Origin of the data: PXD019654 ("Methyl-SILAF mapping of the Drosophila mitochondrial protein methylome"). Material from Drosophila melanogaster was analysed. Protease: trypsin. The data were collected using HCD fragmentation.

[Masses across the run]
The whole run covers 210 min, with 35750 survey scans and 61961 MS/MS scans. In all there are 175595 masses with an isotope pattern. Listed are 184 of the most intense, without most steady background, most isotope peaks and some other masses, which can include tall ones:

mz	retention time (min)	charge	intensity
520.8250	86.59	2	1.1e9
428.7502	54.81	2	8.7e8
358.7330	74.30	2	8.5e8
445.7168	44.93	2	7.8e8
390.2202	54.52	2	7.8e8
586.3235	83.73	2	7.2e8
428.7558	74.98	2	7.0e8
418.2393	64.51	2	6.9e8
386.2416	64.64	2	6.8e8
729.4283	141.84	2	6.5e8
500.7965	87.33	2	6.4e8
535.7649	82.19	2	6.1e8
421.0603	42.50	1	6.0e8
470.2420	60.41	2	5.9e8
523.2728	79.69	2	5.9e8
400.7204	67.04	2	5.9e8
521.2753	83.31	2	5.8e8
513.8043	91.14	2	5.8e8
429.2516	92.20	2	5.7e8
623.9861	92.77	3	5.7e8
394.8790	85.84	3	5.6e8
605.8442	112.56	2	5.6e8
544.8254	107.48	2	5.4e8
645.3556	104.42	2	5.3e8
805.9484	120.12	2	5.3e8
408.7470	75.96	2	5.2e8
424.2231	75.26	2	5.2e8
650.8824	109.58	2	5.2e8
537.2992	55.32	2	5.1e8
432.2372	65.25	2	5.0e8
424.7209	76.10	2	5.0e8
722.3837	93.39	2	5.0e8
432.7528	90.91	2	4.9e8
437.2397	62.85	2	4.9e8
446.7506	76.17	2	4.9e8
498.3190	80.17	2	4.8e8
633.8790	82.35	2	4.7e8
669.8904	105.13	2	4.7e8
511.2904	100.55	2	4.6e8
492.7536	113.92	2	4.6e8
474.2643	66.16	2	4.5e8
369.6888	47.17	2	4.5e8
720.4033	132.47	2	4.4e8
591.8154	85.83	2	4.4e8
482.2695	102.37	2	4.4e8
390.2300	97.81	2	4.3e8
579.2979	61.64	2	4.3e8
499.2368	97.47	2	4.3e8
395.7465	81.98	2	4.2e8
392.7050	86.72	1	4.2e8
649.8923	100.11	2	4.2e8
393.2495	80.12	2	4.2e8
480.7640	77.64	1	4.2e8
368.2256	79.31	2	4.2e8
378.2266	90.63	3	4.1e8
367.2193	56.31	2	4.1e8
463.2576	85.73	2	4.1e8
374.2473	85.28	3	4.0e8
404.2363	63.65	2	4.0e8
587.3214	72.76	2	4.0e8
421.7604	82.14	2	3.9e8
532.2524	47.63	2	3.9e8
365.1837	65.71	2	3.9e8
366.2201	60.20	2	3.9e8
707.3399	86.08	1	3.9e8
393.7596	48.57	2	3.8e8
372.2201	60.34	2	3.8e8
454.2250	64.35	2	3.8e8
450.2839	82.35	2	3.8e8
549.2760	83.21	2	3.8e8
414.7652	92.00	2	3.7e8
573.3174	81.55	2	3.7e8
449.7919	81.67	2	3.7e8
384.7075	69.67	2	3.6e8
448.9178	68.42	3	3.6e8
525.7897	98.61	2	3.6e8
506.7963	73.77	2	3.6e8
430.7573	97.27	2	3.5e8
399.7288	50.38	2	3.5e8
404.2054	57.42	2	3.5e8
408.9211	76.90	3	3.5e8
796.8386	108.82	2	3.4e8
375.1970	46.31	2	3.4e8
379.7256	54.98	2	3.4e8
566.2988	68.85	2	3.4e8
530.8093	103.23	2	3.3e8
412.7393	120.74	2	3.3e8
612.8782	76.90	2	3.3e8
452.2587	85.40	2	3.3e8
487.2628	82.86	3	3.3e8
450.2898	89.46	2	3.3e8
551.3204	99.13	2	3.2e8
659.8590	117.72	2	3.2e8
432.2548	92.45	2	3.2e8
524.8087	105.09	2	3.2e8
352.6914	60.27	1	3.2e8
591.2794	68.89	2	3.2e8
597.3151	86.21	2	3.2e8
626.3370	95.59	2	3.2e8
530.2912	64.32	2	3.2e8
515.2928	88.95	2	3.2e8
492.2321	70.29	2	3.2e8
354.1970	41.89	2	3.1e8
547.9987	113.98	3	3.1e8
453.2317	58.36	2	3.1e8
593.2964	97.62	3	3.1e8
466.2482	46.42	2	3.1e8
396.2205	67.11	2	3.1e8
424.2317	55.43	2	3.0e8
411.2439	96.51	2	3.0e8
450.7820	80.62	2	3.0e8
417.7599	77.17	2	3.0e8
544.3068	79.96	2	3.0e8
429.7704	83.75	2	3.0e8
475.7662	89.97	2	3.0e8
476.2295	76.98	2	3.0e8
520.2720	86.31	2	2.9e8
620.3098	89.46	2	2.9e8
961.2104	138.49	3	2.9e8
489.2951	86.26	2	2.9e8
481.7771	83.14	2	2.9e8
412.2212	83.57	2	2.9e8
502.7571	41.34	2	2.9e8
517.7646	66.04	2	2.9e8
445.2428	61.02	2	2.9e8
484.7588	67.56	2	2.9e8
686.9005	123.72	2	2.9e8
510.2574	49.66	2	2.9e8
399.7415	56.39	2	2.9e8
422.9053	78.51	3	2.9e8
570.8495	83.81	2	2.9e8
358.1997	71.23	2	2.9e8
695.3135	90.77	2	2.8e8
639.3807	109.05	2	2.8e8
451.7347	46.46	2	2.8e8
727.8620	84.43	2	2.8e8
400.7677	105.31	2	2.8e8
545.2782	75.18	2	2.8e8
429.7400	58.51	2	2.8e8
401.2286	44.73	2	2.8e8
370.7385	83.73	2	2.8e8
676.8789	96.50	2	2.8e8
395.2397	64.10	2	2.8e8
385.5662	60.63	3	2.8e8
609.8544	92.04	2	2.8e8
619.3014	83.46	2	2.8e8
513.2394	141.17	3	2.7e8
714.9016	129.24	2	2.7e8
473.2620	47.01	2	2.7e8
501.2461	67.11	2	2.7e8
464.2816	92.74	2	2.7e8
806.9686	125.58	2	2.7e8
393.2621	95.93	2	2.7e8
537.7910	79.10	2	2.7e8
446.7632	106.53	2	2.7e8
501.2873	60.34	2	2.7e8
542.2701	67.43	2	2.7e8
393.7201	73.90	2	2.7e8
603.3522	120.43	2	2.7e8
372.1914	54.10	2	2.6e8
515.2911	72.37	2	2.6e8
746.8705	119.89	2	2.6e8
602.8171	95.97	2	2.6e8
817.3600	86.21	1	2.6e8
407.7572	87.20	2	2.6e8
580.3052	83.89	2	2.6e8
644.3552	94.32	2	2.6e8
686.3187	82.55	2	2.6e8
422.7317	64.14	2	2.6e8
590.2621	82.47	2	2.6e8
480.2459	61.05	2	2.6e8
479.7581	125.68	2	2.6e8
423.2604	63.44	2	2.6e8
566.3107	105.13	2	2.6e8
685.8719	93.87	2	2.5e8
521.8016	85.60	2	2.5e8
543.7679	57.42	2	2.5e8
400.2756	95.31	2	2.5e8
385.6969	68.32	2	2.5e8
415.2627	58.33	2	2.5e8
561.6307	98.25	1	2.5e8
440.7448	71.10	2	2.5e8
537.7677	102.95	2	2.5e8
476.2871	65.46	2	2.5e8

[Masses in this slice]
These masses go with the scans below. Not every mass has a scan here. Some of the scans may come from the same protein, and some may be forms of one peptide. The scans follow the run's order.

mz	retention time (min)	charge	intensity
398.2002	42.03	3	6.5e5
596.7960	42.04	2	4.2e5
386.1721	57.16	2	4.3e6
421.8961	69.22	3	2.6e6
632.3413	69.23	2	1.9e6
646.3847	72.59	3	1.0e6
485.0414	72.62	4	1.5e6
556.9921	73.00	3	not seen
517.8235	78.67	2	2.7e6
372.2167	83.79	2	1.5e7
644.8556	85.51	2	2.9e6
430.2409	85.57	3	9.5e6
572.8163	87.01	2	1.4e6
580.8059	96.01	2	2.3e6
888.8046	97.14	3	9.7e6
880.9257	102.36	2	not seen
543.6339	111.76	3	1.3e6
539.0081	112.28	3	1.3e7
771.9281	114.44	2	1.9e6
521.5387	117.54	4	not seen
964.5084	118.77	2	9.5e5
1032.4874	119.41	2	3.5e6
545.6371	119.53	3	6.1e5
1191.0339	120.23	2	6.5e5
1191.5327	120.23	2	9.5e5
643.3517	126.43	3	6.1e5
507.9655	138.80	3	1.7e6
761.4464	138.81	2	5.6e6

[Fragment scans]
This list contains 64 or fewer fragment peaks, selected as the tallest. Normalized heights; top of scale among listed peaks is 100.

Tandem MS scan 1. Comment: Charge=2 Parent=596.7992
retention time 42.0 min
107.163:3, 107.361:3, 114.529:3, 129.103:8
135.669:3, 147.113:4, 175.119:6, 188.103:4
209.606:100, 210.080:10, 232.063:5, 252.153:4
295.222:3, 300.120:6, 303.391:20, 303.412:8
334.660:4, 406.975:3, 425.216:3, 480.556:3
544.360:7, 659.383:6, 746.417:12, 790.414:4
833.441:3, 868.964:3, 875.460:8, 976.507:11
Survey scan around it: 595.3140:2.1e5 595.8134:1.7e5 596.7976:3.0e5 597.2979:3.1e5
Labelled peaks: y1 175.119, b3-H2O 300.120, y4 544.360, y5 659.383, y6 746.417, y7 875.460, y8 976.507
Candidate peptides: {"DTTESDLKQR": 0.99}
Protein: von Willebrand factor A domain-containing protein 8 (c12.2, Q9W347)

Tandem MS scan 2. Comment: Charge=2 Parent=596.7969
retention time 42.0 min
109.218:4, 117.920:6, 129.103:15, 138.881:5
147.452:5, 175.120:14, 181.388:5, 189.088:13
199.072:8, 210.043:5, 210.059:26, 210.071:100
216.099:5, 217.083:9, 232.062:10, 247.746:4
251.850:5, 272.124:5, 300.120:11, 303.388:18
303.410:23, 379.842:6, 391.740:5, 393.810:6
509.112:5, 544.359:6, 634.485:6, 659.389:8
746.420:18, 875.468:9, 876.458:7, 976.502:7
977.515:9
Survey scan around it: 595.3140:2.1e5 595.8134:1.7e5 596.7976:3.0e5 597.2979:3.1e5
Same precursor as scan 1 and at about the same time. Recurring here: scan 1's y1, y4, y5, y6 and y7.
Labelled peaks: y1 175.120, a2 189.088, b2-H2O 199.072, b2 217.083, b3-H2O 300.120, y4 544.359, y5 659.389, y6 746.420, y7 875.468
Candidate peptides: {"DTTESDLKQR": 0.99}
Protein: von Willebrand factor A domain-containing protein 8 (c12.2, Q9W347)

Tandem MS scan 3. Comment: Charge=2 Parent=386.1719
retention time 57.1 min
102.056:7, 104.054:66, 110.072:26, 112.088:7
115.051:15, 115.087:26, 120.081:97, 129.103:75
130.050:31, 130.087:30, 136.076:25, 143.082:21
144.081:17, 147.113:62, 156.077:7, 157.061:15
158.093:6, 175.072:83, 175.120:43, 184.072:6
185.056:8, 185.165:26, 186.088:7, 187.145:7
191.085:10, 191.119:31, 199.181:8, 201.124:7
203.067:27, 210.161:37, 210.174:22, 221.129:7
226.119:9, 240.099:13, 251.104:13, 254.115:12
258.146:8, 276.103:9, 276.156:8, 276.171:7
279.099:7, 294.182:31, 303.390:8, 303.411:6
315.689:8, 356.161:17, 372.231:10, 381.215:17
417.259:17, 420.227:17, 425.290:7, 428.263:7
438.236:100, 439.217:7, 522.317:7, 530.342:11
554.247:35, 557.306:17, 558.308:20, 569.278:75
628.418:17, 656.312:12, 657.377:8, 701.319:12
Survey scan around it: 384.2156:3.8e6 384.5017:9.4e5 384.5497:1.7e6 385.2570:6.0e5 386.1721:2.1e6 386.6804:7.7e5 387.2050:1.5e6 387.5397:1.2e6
Labelled peaks: immonium M 104.054, immonium F 120.081, y1-H2O 129.103, y1-NH3 130.087, y1 147.113, a2 175.072, b2-H2O 185.056, b2 203.067, int(SMG) 276.103, y2-H2O 276.171, y2 294.182, y3 381.215, y4-H2O 420.227, y4 438.236, y5 569.278, y6 656.312
Candidate peptides: {"DSMGSFK": 0.99}
Protein: Small ribosomal subunit protein uS5m (mRpS5, Q8SYP9)

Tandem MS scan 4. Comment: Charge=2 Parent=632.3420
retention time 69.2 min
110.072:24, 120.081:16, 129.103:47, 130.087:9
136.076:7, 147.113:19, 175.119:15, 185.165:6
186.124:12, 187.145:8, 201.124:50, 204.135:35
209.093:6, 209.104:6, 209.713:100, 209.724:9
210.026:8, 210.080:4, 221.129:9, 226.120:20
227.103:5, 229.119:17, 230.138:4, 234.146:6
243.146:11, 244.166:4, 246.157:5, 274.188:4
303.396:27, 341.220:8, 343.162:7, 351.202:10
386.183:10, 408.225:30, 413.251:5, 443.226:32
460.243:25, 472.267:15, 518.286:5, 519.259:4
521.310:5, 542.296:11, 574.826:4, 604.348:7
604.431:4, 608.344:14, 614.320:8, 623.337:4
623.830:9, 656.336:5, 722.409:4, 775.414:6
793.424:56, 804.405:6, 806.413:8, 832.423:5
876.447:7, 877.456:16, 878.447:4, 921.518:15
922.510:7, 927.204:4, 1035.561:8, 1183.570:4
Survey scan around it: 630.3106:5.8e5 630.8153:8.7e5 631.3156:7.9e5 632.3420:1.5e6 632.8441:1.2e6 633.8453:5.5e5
Labelled peaks: immonium F 120.081, y1-H2O 129.103, y1-NH3 130.087, y1 147.113, y2-H2O 186.124, a2 201.124, y2 204.135, b2 229.119, b3 343.162, y3 351.202, y4 408.225, int(LNKG) 413.251, y10(2+) 518.286, y5 521.310, y11(2+) 574.826, y6 608.344, prec-H2O(2+) 623.337, prec-NH3(2+) 623.830, b6 656.336, y8-H2O 775.414, y8 793.424, y9 921.518, y10 1035.561
Candidate peptides: {"DLNKGQSIGFGK": 0.99}
Protein: Small ribosomal subunit protein uS5m (mRpS5, Q8SYP9)

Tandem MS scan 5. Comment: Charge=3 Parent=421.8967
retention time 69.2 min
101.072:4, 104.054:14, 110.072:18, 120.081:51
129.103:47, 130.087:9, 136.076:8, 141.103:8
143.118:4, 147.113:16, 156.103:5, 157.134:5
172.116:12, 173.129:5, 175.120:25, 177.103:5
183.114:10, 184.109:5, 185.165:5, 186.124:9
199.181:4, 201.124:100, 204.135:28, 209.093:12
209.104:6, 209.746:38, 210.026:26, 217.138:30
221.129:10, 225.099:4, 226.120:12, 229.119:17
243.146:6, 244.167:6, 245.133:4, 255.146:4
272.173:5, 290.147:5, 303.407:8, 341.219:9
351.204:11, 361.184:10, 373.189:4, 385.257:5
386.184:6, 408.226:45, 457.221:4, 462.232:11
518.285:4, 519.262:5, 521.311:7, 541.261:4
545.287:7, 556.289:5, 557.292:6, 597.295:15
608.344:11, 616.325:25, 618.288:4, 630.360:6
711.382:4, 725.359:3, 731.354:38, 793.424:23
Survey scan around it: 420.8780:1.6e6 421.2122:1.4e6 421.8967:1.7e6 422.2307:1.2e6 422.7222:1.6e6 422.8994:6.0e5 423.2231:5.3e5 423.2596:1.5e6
The same neutral mass as scan 4, at another charge and at about the same time. Shared peaks include that scan's y1, y2, y3, y4, y5, y6, y8 and y10(2+).
Labelled peaks: immonium Q 101.072, immonium F 120.081, y1-H2O 129.103, y1-NH3 130.087, y1 147.113, y2-H2O 186.124, a2 201.124, y2 204.135, b2 229.119, y3 351.204, y4 408.226, y10(2+) 518.285, y5 521.311, y6 608.344, b7-H2O 725.359, y8 793.424
Candidate peptides: {"DLNKGQSIGFGK": 0.99}
Protein: Small ribosomal subunit protein uS5m (mRpS5, Q8SYP9)

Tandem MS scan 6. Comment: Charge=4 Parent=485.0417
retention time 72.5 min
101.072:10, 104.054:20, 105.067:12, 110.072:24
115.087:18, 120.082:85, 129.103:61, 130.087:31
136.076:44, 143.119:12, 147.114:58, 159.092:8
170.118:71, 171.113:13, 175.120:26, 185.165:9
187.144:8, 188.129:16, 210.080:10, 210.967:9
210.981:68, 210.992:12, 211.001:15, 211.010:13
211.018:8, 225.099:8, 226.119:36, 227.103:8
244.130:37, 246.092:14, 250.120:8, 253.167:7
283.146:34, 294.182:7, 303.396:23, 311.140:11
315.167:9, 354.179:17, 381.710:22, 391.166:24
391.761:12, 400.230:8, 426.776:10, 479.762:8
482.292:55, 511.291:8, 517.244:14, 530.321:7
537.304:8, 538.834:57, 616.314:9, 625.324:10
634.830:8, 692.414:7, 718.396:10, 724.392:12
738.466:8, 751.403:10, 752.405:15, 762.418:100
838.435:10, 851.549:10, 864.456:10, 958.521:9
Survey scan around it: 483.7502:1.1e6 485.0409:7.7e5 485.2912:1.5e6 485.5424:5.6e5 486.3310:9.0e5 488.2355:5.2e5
Labelled peaks: immonium Q 101.072, y1-H2O 129.103, y1-NH3 130.087, immonium Y 136.076, y1 147.114, b2-NH3 253.167, int(PQQ) 354.179, y6(2+) 381.710, b8(2+) 482.292, int(PQQY) 517.244, b9-NH3(2+) 530.321, y4 537.304, b9(2+) 538.834, int(PQQYV) 616.314, b12-NH3(2+) 692.414, b6 738.466, y6 762.418
Candidate peptides: {"LRKPKDPQLVPQQYVK": 0.90}
Protein: von Willebrand factor A domain-containing protein 8 (c12.2, Q9W347)

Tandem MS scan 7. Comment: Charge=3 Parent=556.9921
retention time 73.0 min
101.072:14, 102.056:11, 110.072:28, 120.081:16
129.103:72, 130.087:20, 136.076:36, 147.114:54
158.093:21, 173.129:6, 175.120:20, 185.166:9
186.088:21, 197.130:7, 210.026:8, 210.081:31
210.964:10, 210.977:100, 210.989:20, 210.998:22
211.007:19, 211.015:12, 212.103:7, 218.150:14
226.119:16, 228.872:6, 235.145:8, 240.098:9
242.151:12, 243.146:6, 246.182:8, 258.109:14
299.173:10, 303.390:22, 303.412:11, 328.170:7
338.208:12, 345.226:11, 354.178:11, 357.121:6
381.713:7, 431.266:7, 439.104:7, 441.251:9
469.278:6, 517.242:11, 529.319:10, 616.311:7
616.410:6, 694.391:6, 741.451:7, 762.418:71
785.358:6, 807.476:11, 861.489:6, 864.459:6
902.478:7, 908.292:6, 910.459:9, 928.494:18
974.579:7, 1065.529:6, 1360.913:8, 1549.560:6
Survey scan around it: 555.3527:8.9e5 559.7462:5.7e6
Labelled peaks: immonium Q 101.072, y1-H2O 129.103, y1-NH3 130.087, immonium Y 136.076, y1 147.114, b4(2+) 235.145, y2 246.182, int(PQQ) 354.178, y6(2+) 381.713, b4 469.278, int(PQQY) 517.242, int(PQQYV) 616.311, b6 694.391, y6 762.418, b7 807.476, y7 861.489, y8 974.579
Candidate peptides: {"KPKDPQLVPQQYVK selected as M+1": 0.90}
Protein: von Willebrand factor A domain-containing protein 8 (c12.2, Q9W347)

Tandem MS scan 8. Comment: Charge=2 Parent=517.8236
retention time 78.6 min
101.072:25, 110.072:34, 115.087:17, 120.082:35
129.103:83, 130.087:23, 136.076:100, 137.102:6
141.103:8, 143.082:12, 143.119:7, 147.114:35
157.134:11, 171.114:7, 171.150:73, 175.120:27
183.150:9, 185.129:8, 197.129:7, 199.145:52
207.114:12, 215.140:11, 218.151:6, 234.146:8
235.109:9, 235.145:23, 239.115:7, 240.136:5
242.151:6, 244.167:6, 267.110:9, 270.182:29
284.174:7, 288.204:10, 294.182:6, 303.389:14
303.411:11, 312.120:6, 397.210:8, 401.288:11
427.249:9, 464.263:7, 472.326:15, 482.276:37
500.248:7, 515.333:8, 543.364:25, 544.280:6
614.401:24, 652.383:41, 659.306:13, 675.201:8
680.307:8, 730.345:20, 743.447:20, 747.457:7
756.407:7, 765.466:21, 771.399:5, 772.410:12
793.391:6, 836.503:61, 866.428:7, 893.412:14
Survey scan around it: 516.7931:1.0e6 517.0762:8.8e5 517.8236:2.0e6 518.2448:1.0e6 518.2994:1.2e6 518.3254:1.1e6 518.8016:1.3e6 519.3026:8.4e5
Labelled peaks: immonium H 110.072, y1-H2O 129.103, y1-NH3 130.087, y1 147.114, a2 171.150, b2 199.145, int(ALG) 242.151, b3 270.182, y2 284.174, y4-H2O 464.263, y4 482.276, y6 652.383, y7-H2O 747.457, y7 765.466, y8 836.503
Candidate peptides: {"VVALGLPTHK": 0.99}
Protein: von Willebrand factor A domain-containing protein 8 (c12.2, Q9W347)

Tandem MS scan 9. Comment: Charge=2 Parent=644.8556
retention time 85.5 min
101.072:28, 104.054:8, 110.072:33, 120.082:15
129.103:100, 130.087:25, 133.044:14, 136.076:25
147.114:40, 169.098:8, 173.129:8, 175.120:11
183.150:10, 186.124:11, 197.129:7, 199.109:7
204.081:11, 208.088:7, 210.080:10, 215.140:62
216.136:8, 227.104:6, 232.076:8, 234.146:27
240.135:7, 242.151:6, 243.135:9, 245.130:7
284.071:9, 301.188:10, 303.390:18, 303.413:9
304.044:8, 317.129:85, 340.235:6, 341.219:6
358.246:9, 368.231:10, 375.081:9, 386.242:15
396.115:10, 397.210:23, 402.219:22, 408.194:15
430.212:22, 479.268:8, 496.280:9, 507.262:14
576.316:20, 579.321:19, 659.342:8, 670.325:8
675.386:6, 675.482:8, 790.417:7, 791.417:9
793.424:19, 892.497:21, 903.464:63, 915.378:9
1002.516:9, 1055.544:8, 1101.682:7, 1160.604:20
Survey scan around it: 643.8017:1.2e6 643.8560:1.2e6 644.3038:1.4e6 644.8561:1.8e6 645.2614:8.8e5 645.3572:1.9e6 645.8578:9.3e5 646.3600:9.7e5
Labelled peaks: immonium F 120.082, y1-H2O 129.103, y1-NH3 130.087, immonium Y 136.076, y1 147.114, b2-NH3 169.098, b2 186.124, y2-H2O 216.136, y2 234.146, b5(2+) 242.151, a4 358.246, b4-H2O 368.231, b4 386.242, y3 397.210, int(PFY) 408.194, y4 496.280, int(VPFY) 507.262, y5 659.342, int(PFYVY) 670.325, b7 793.424, b8 892.497, y7 903.464, y10 1160.604
Candidate peptides: {"KGTVPFYVYSK": 0.99}
Protein: Small ribosomal subunit protein uS5m (mRpS5, Q8SYP9)

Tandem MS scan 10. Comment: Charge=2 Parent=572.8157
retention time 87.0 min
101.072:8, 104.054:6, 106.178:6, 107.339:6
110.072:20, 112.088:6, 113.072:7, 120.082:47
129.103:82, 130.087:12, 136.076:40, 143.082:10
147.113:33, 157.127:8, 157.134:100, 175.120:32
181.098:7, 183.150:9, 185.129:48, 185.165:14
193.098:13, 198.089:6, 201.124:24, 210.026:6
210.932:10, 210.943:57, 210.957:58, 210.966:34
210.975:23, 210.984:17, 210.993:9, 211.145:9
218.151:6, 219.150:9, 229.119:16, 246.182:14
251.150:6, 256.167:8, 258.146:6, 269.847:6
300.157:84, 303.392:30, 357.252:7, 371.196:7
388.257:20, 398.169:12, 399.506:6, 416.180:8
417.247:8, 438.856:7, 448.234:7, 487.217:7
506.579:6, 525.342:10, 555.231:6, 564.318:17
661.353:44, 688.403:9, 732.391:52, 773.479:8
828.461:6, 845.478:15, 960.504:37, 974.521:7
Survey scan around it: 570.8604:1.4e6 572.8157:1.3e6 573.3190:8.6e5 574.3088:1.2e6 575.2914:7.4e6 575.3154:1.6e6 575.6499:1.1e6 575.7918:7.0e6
Labelled peaks: y1-H2O 129.103, y1-NH3 130.087, y1 147.113, a2 157.134, b2 185.129, y2 246.182, b3 300.157, y4 388.257, y7 661.353, y8 732.391, y9 845.478, y10 960.504
Candidate peptides: {"ALDLASADAAVK": 0.99}
Protein: EG:BACN32G11.4 protein (Dmel\CG14787, Q9W591)

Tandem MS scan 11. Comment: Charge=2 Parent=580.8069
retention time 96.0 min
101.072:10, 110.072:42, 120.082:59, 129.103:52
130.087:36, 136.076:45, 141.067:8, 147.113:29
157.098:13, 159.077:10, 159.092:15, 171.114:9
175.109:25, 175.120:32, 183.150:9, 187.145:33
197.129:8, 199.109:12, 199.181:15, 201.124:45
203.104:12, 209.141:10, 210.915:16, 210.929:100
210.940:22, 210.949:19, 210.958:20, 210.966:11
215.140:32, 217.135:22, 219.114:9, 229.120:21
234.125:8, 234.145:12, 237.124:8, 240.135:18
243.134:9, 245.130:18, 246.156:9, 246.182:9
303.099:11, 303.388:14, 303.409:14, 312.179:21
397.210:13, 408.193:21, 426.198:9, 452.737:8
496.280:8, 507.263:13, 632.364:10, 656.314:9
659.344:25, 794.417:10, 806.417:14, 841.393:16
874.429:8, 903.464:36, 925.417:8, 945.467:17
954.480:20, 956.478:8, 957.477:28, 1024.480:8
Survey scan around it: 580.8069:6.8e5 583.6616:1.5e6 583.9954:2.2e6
Relative to scan 9, the neutral mass is about 128.10 Da lighter. The peaks in common include scan 9's y1, y2, y3, y4, y5 and y7.
Labelled peaks: immonium F 120.082, y1-H2O 129.103, y1-NH3 130.087, immonium Y 136.076, b2-H2O 141.067, y1 147.113, b2 159.077, y2 234.145, b3-H2O 240.135, y3 397.210, int(PFY) 408.193, y4 496.280, int(VPFY) 507.263, y5 659.344, y6 806.417, y7 903.464
Candidate peptides: {"GTVPFYVYSK": 0.99}
Protein: Small ribosomal subunit protein uS5m (mRpS5, Q8SYP9)

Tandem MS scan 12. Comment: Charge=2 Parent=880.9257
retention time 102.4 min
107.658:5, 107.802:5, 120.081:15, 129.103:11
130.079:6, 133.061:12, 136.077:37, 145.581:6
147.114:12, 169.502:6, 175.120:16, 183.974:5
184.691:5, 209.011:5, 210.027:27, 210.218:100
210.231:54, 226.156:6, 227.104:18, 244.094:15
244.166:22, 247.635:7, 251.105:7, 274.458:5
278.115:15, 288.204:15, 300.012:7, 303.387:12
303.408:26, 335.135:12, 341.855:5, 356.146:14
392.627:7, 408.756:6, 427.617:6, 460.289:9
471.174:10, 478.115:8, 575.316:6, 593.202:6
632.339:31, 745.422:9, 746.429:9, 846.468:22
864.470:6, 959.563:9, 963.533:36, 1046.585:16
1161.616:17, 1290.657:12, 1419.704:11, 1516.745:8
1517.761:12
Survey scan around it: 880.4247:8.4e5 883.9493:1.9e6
Labelled peaks: y1 175.120, b2 244.094, int(PEE) 356.146, y4 460.289, int(PEED) 471.174, y5 575.316, y6 632.339, y7 745.422, y7+i 746.429, y8 846.468, y9 959.563, y10 1046.585, y11 1161.616, y12 1290.657, y13 1419.704, y14 1516.745, y14+i 1517.761
Candidate peptides: {"DQPEEDSLTIGDVSVR selected as M+1": 0.99}
Protein: von Willebrand factor A domain-containing protein 8 (c12.2, Q9W347)

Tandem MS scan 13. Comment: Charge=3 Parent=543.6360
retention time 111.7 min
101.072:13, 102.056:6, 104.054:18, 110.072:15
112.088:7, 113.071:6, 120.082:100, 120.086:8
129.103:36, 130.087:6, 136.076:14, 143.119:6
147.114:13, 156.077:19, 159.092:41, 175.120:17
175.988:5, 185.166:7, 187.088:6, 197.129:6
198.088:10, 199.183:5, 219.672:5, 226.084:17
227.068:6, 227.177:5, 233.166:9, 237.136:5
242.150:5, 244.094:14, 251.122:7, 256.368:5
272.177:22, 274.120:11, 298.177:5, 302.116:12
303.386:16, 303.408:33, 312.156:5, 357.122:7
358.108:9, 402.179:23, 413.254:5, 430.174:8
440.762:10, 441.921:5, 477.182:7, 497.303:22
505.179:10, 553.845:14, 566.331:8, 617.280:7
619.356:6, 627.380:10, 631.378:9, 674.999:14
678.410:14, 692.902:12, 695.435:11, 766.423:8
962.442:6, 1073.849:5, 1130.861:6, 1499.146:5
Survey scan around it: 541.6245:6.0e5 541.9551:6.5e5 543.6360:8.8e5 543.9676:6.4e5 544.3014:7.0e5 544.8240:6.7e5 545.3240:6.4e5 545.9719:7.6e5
Labelled peaks: a1 101.072, immonium M 104.054, immonium R-NH3 112.088, immonium F 120.082, y1 175.120, b2-H2O 226.084, b2-NH3 227.068, b2 244.094, b3-H2O 357.122, b3-NH3 358.108, y8(2+) 440.762, y9(2+) 497.303, b4-NH3 505.179, y10(2+) 553.845, b5-H2O 617.280, y11(2+) 627.380, y6-NH3 678.410, y12(2+) 692.902, y6 695.435
Candidate peptides: {"QDMFLLGQPGPLRR selected as M+1": 0.99}
Protein: von Willebrand factor A domain-containing protein 8 (c12.2, Q9W347)

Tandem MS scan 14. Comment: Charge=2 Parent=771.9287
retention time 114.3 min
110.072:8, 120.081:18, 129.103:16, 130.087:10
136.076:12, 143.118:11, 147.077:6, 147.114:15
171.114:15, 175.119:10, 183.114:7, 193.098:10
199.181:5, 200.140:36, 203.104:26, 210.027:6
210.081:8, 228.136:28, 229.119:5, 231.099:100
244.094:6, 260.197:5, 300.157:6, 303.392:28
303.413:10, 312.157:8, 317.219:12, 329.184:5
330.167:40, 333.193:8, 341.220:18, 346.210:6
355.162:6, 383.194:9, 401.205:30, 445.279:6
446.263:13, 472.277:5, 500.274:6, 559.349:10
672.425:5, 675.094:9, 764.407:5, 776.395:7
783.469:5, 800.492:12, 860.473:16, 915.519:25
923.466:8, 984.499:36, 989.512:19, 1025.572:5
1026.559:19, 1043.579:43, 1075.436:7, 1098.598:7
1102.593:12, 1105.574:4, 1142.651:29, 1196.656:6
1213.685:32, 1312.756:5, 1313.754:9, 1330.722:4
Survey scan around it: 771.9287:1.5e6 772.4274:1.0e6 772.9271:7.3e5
Labelled peaks: y1-H2O 129.103, y1-NH3 130.087, y1 147.114, y2-H2O 200.140, a2 203.104, b2 231.099, int(EVA) 300.157, b3-H2O 312.157, y3-NH3 329.184, b3 330.167, y3 346.210, b4-H2O 383.194, b4 401.205, y4 445.279, y10 1142.651, y11-NH3 1196.656, y11 1213.685, y12 1312.756
Candidate peptides: {"TEVALQQEKAVQAK": 0.90}
Protein: Spindle assembly abnormal protein 6 homolog (Sas-6, Q9VAC8)

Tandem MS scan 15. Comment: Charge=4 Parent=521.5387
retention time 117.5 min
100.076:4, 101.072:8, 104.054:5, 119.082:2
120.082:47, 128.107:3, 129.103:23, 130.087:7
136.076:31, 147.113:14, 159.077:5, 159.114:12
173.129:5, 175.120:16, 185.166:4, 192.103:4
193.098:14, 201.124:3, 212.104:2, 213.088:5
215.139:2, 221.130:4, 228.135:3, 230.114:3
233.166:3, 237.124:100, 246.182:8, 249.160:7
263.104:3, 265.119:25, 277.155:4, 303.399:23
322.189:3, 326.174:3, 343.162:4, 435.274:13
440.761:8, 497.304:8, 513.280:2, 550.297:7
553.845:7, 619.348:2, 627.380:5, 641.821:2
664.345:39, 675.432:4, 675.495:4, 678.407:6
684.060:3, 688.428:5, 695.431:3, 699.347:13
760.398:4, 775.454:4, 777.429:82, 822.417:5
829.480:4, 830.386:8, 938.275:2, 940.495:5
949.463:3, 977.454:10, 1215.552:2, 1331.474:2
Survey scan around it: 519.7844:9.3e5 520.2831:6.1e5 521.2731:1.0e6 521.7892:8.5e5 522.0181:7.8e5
Labelled peaks: immonium Q 101.072, immonium M 104.054, immonium F 120.082, a2 159.077, y1 175.120, y8(2+) 440.761, y9(2+) 497.304, int(LRQD) 513.280, y10(2+) 553.845, y11(2+) 627.380, y6-NH3 678.407, y6 695.431, b6 699.347, b7 830.386, a8 949.463, b8 977.454
Candidate peptides: {"DALRQDMFLLGQPGPLRR": 0.90}
Protein: von Willebrand factor A domain-containing protein 8 (c12.2, Q9W347)

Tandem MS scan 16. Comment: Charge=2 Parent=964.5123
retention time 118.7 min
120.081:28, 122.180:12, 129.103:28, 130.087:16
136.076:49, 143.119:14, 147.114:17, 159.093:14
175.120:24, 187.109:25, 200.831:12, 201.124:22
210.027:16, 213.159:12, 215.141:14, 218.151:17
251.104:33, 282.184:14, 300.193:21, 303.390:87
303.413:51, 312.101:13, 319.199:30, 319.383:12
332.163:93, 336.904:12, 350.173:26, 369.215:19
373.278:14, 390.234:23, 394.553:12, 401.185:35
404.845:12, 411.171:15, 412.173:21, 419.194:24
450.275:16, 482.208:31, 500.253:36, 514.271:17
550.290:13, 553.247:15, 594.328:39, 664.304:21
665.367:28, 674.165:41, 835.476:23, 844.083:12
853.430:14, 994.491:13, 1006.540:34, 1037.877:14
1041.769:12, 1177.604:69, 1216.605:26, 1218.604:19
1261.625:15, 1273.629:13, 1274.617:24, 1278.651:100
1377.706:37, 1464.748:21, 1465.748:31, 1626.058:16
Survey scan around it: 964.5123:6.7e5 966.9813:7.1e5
Labelled peaks: immonium F 120.081, y1-H2O 129.103, y1-NH3 130.087, immonium Y 136.076, y1 147.114, int(SV) 187.109, y2-NH3 201.124, int(VL) 213.159, y2 218.151, b2 251.104, int(SVL-H2O) 282.184, int(SVL) 300.193, y3 319.199, b3-H2O 332.163, b3 350.173, y4 390.234, b5 550.290, y6 594.328, y7 665.367, y9 835.476, y11 1006.540, y13 1177.604, y14-NH3 1261.625, y14 1278.651, y16 1464.748, y16+i 1465.748
Candidate peptides: {"YSVLSVTGNGNGLAGFATAK selected as M+1": 0.99}
Protein: Small ribosomal subunit protein uS5m (mRpS5, Q8SYP9)

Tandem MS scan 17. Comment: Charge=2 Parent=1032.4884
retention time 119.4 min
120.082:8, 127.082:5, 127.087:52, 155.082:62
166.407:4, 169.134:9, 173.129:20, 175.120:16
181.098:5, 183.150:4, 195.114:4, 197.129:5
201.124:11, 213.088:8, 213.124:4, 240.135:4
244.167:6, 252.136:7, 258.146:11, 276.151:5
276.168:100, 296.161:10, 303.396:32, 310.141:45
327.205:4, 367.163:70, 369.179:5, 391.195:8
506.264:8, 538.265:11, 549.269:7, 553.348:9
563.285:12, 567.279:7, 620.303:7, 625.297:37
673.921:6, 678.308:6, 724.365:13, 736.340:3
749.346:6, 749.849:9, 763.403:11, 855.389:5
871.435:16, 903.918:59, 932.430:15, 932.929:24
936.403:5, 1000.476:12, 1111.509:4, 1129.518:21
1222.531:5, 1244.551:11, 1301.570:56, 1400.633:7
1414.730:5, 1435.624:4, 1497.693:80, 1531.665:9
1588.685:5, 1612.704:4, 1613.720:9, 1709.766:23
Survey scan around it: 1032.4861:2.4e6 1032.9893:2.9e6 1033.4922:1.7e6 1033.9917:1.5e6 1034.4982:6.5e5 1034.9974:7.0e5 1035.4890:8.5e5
Labelled peaks: immonium F 120.082, int(GP-CO) 127.087, int(GP) 155.082, int(PV-CO) 169.134, a2 173.129, y1 175.120, int(PP) 195.114, int(PV) 197.129, b2 201.124, int(PD) 213.088, b3-H2O 240.135, int(GPP) 252.136, b3 258.146, y2 276.168, int(PPD) 310.141, int(GPPD) 367.163, int(DPVG) 369.179, y3 391.195, int(PPDPV) 506.264, y4 538.265, b6-H2O 549.269, int(PPDPVG) 563.285, b6 567.279, y5 625.297, y6 724.365, y13(2+) 749.346, y13(2+)+i 749.849, b8 763.403, y15(2+) 855.389, y7 871.435, y16(2+) 903.918, y17(2+) 932.430, y17(2+)+i 932.929, y8 1000.476, y9-H2O 1111.509, y9 1129.518, y10 1244.551, y11 1301.570, y12 1400.633, y13 1497.693, y15 1709.766
Candidate peptides: {"SIGPPDPVGDEEFVSFDTR": 0.99}
Protein: Small ribosomal subunit protein uS5m (mRpS5, Q8SYP9)

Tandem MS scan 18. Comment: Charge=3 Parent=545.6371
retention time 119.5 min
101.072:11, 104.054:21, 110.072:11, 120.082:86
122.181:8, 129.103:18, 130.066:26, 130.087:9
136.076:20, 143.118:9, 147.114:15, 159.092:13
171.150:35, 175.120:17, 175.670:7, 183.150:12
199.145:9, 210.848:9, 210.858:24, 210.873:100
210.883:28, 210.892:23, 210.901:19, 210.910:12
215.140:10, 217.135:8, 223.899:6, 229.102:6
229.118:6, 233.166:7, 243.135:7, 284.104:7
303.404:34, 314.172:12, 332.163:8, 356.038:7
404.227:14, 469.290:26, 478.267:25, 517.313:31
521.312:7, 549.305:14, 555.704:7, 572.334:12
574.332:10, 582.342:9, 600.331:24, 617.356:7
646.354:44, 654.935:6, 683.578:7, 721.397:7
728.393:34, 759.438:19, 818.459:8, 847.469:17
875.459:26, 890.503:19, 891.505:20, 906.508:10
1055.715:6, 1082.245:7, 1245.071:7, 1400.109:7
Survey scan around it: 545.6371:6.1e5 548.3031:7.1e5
Labelled peaks: immonium Q 101.072, immonium M 104.054, immonium F 120.082, y1 175.120, y3 404.227, b4 469.290, y4 517.313, a5 572.334, b5 600.331, y5 646.354, b6 728.393, y6 759.438, a7 847.469, b7 875.459, y7 906.508
Candidate peptides: {"RQLAMQFLELTQR selected as M+1": 0.99}
Protein: von Willebrand factor A domain-containing protein 8 (c12.2, Q9W347)

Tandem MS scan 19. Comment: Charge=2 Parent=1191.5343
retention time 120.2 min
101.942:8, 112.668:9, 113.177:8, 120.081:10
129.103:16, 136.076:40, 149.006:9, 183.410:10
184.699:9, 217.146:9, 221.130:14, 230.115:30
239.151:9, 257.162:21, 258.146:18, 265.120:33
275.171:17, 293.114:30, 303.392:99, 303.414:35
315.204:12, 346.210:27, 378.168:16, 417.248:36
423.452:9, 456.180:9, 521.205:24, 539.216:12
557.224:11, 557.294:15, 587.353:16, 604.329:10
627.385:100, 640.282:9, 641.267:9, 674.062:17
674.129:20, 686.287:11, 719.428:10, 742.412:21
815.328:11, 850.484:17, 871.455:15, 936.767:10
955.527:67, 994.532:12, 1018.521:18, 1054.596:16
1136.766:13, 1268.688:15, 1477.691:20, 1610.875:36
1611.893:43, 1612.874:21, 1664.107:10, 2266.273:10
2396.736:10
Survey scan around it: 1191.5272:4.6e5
Labelled peaks: immonium F 120.081, y1-H2O 129.103, immonium Y 136.076, y2-H2O 257.162, y2-NH3 258.146, a2 265.120, y2 275.171, b2 293.114, y3 346.210, int(TFE) 378.168, y4 417.248, b3 456.180, b4-H2O 539.216, b4 557.224, y6 627.385, b5-H2O 686.287, y7 742.412, b6-H2O 815.328, y8 871.455, y9 1018.521, y13 1477.691
Candidate peptides: {"EYYTFEADESQFEDPLAAQK selected as M+1": 0.99}
Protein: RT02919p (TwdlO, Q9VBD8)

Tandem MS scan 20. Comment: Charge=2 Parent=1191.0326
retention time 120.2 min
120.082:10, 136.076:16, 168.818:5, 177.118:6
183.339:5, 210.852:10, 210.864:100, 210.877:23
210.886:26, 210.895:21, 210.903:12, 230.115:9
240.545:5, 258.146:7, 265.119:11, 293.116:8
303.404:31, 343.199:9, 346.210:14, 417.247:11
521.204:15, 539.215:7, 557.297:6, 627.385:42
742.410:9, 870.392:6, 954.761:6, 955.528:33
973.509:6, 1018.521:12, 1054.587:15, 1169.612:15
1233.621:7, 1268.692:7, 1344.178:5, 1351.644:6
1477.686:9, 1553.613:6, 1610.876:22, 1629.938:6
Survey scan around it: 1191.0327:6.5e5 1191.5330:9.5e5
Labelled peaks: immonium F 120.082, immonium Y 136.076, y2-NH3 258.146, a2 265.119, b2 293.116, y3 346.210, y4 417.247, b4-H2O 539.215, y6 627.385, y7 742.410, y9 1018.521, y11 1233.621, y13 1477.686
Candidate peptides: {"EYYTFEADESQFEDPLAAQK": 0.90}
Protein: RT02919p (TwdlO, Q9VBD8)

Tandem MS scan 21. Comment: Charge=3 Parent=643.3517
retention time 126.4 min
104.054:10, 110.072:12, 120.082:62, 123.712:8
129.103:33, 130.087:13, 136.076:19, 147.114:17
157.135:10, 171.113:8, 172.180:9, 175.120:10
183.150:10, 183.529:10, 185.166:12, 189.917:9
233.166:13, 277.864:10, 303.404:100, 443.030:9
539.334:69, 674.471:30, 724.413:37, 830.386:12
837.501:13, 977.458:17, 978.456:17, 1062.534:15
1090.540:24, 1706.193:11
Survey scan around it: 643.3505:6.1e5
Labelled peaks: immonium M 104.054, immonium F 120.082, int(LG) 171.113, y1 175.120, y5 539.334, y7 724.413, b7 830.386, y8 837.501, b8 977.458, b8+i 978.456, b9 1090.540
Candidate peptides: {"DALRQDMFLLGQPGPLR selected as M+1": 0.90}
Protein: von Willebrand factor A domain-containing protein 8 (c12.2, Q9W347)

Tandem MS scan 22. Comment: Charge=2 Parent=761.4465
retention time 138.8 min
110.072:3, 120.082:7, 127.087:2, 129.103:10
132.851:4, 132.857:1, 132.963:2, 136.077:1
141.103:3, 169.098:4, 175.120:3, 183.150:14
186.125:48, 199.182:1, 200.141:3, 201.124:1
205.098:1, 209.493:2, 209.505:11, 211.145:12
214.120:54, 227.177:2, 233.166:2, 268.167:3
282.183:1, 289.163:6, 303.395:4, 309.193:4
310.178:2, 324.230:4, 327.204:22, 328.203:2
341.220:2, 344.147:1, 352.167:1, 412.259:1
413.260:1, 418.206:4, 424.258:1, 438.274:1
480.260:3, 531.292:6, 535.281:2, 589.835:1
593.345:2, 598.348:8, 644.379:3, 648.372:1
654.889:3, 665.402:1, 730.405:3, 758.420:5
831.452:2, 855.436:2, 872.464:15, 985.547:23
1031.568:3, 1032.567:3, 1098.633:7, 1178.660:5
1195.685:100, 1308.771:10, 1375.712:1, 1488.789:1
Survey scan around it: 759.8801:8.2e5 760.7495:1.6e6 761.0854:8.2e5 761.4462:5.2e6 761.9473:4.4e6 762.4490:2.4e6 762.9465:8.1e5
Labelled peaks: y1 175.120, int(LP-CO) 183.150, a2 186.125, int(IL-CO) 199.182, int(LP) 211.145, b2 214.120, int(IL) 227.177, y2 289.163, b3-H2O 309.193, b3-NH3 310.178, int(LPI) 324.230, b3 327.204, int(ILN) 341.220, y3 418.206, b4 424.258, int(PILN) 438.274, y4 531.292, y10-NH3(2+) 589.835, y10(2+) 598.348, y5 644.379, y11(2+) 654.889, int(PILNNL) 665.402, y6 758.420, y7-NH3 855.436, y7 872.464, y8 985.547, y9 1098.633, y10-NH3 1178.660, y10 1195.685, y11 1308.771
Candidate peptides: {"NVLPILNNLLENR": 0.99}
Protein: von Willebrand factor A domain-containing protein 8 (c12.2, Q9W347)

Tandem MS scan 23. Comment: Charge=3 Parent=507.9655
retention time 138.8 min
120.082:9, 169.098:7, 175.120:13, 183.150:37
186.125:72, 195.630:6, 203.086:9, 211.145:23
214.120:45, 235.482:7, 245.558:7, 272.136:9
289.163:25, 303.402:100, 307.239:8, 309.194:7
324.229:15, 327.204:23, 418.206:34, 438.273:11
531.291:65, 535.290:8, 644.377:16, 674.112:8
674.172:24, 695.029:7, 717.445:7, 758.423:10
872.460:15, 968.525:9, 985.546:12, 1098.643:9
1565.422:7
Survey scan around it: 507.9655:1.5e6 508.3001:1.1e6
The same neutral mass as scan 22, at another charge and at about the same time. Shared peaks include that scan's y1, y2, y3, y4, y5, y6, y7 and y8.
Labelled peaks: y1 175.120, int(LP-CO) 183.150, a2 186.125, int(LP) 211.145, b2 214.120, y2-NH3 272.136, y2 289.163, b3-H2O 309.194, int(LPI) 324.229, b3 327.204, y3 418.206, int(PILN) 438.273, y4 531.291, y5 644.377, y6 758.423, y7 872.460, y8-NH3 968.525, y8 985.546
Candidate peptides: {"NVLPILNNLLENR": 0.99}
Protein: von Willebrand factor A domain-containing protein 8 (c12.2, Q9W347)

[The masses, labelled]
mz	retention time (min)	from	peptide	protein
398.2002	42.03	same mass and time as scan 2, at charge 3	DTTESDLKQR	c12.2
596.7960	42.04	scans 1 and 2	DTTESDLKQR	c12.2
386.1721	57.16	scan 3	DSMGSFK	mRpS5
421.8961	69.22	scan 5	DLNKGQSIGFGK	mRpS5
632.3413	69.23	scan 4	DLNKGQSIGFGK	mRpS5
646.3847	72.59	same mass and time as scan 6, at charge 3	LRKPKDPQLVPQQYVK	c12.2
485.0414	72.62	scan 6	LRKPKDPQLVPQQYVK	c12.2
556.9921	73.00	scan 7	KPKDPQLVPQQYVK selected as M+1	c12.2
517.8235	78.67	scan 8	VVALGLPTHK	c12.2
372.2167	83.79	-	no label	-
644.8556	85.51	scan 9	KGTVPFYVYSK	mRpS5
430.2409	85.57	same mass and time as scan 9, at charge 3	KGTVPFYVYSK	mRpS5
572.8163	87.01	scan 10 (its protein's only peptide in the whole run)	ALDLASADAAVK	EG:BACN32G11.4 protein (Q9W591) (rests on one peptide)
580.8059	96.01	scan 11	GTVPFYVYSK	mRpS5
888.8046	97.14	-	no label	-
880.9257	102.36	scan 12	DQPEEDSLTIGDVSVR selected as M+1	c12.2
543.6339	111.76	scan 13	QDMFLLGQPGPLRR selected as M+1	c12.2
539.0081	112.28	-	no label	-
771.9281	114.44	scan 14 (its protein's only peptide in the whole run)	TEVALQQEKAVQAK	Sas-6 (rests on one peptide)
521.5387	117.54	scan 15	DALRQDMFLLGQPGPLRR	c12.2
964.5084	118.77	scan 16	YSVLSVTGNGNGLAGFATAK selected as M+1	mRpS5
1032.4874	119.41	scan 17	SIGPPDPVGDEEFVSFDTR	mRpS5
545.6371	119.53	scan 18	RQLAMQFLELTQR selected as M+1	c12.2
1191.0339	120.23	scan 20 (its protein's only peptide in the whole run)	EYYTFEADESQFEDPLAAQK	TwdlO (rests on one peptide)
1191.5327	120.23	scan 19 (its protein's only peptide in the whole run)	EYYTFEADESQFEDPLAAQK selected as M+1	TwdlO (rests on one peptide)
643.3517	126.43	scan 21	DALRQDMFLLGQPGPLR selected as M+1	c12.2
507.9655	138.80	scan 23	NVLPILNNLLENR	c12.2
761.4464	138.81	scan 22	NVLPILNNLLENR	c12.2

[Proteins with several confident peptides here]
- Scans 1, 2, 6, 7, 8, 12, 13, 15, 18, 21, 22 and 23: 10 peptides of von Willebrand factor A domain-containing protein 8 (c12.2, Q9W347). These scans cover residues 35-66, 90-119, 129-138, 174-186 and 228-237 of its 1386 residues.
- Scans 3, 4, 5, 9, 11, 16 and 17: 6 peptides of Small ribosomal subunit protein uS5m (mRpS5, Q8SYP9). These scans cover residues 80-91, 130-136, 156-174, 194-213 and 369-379 of its 407 residues.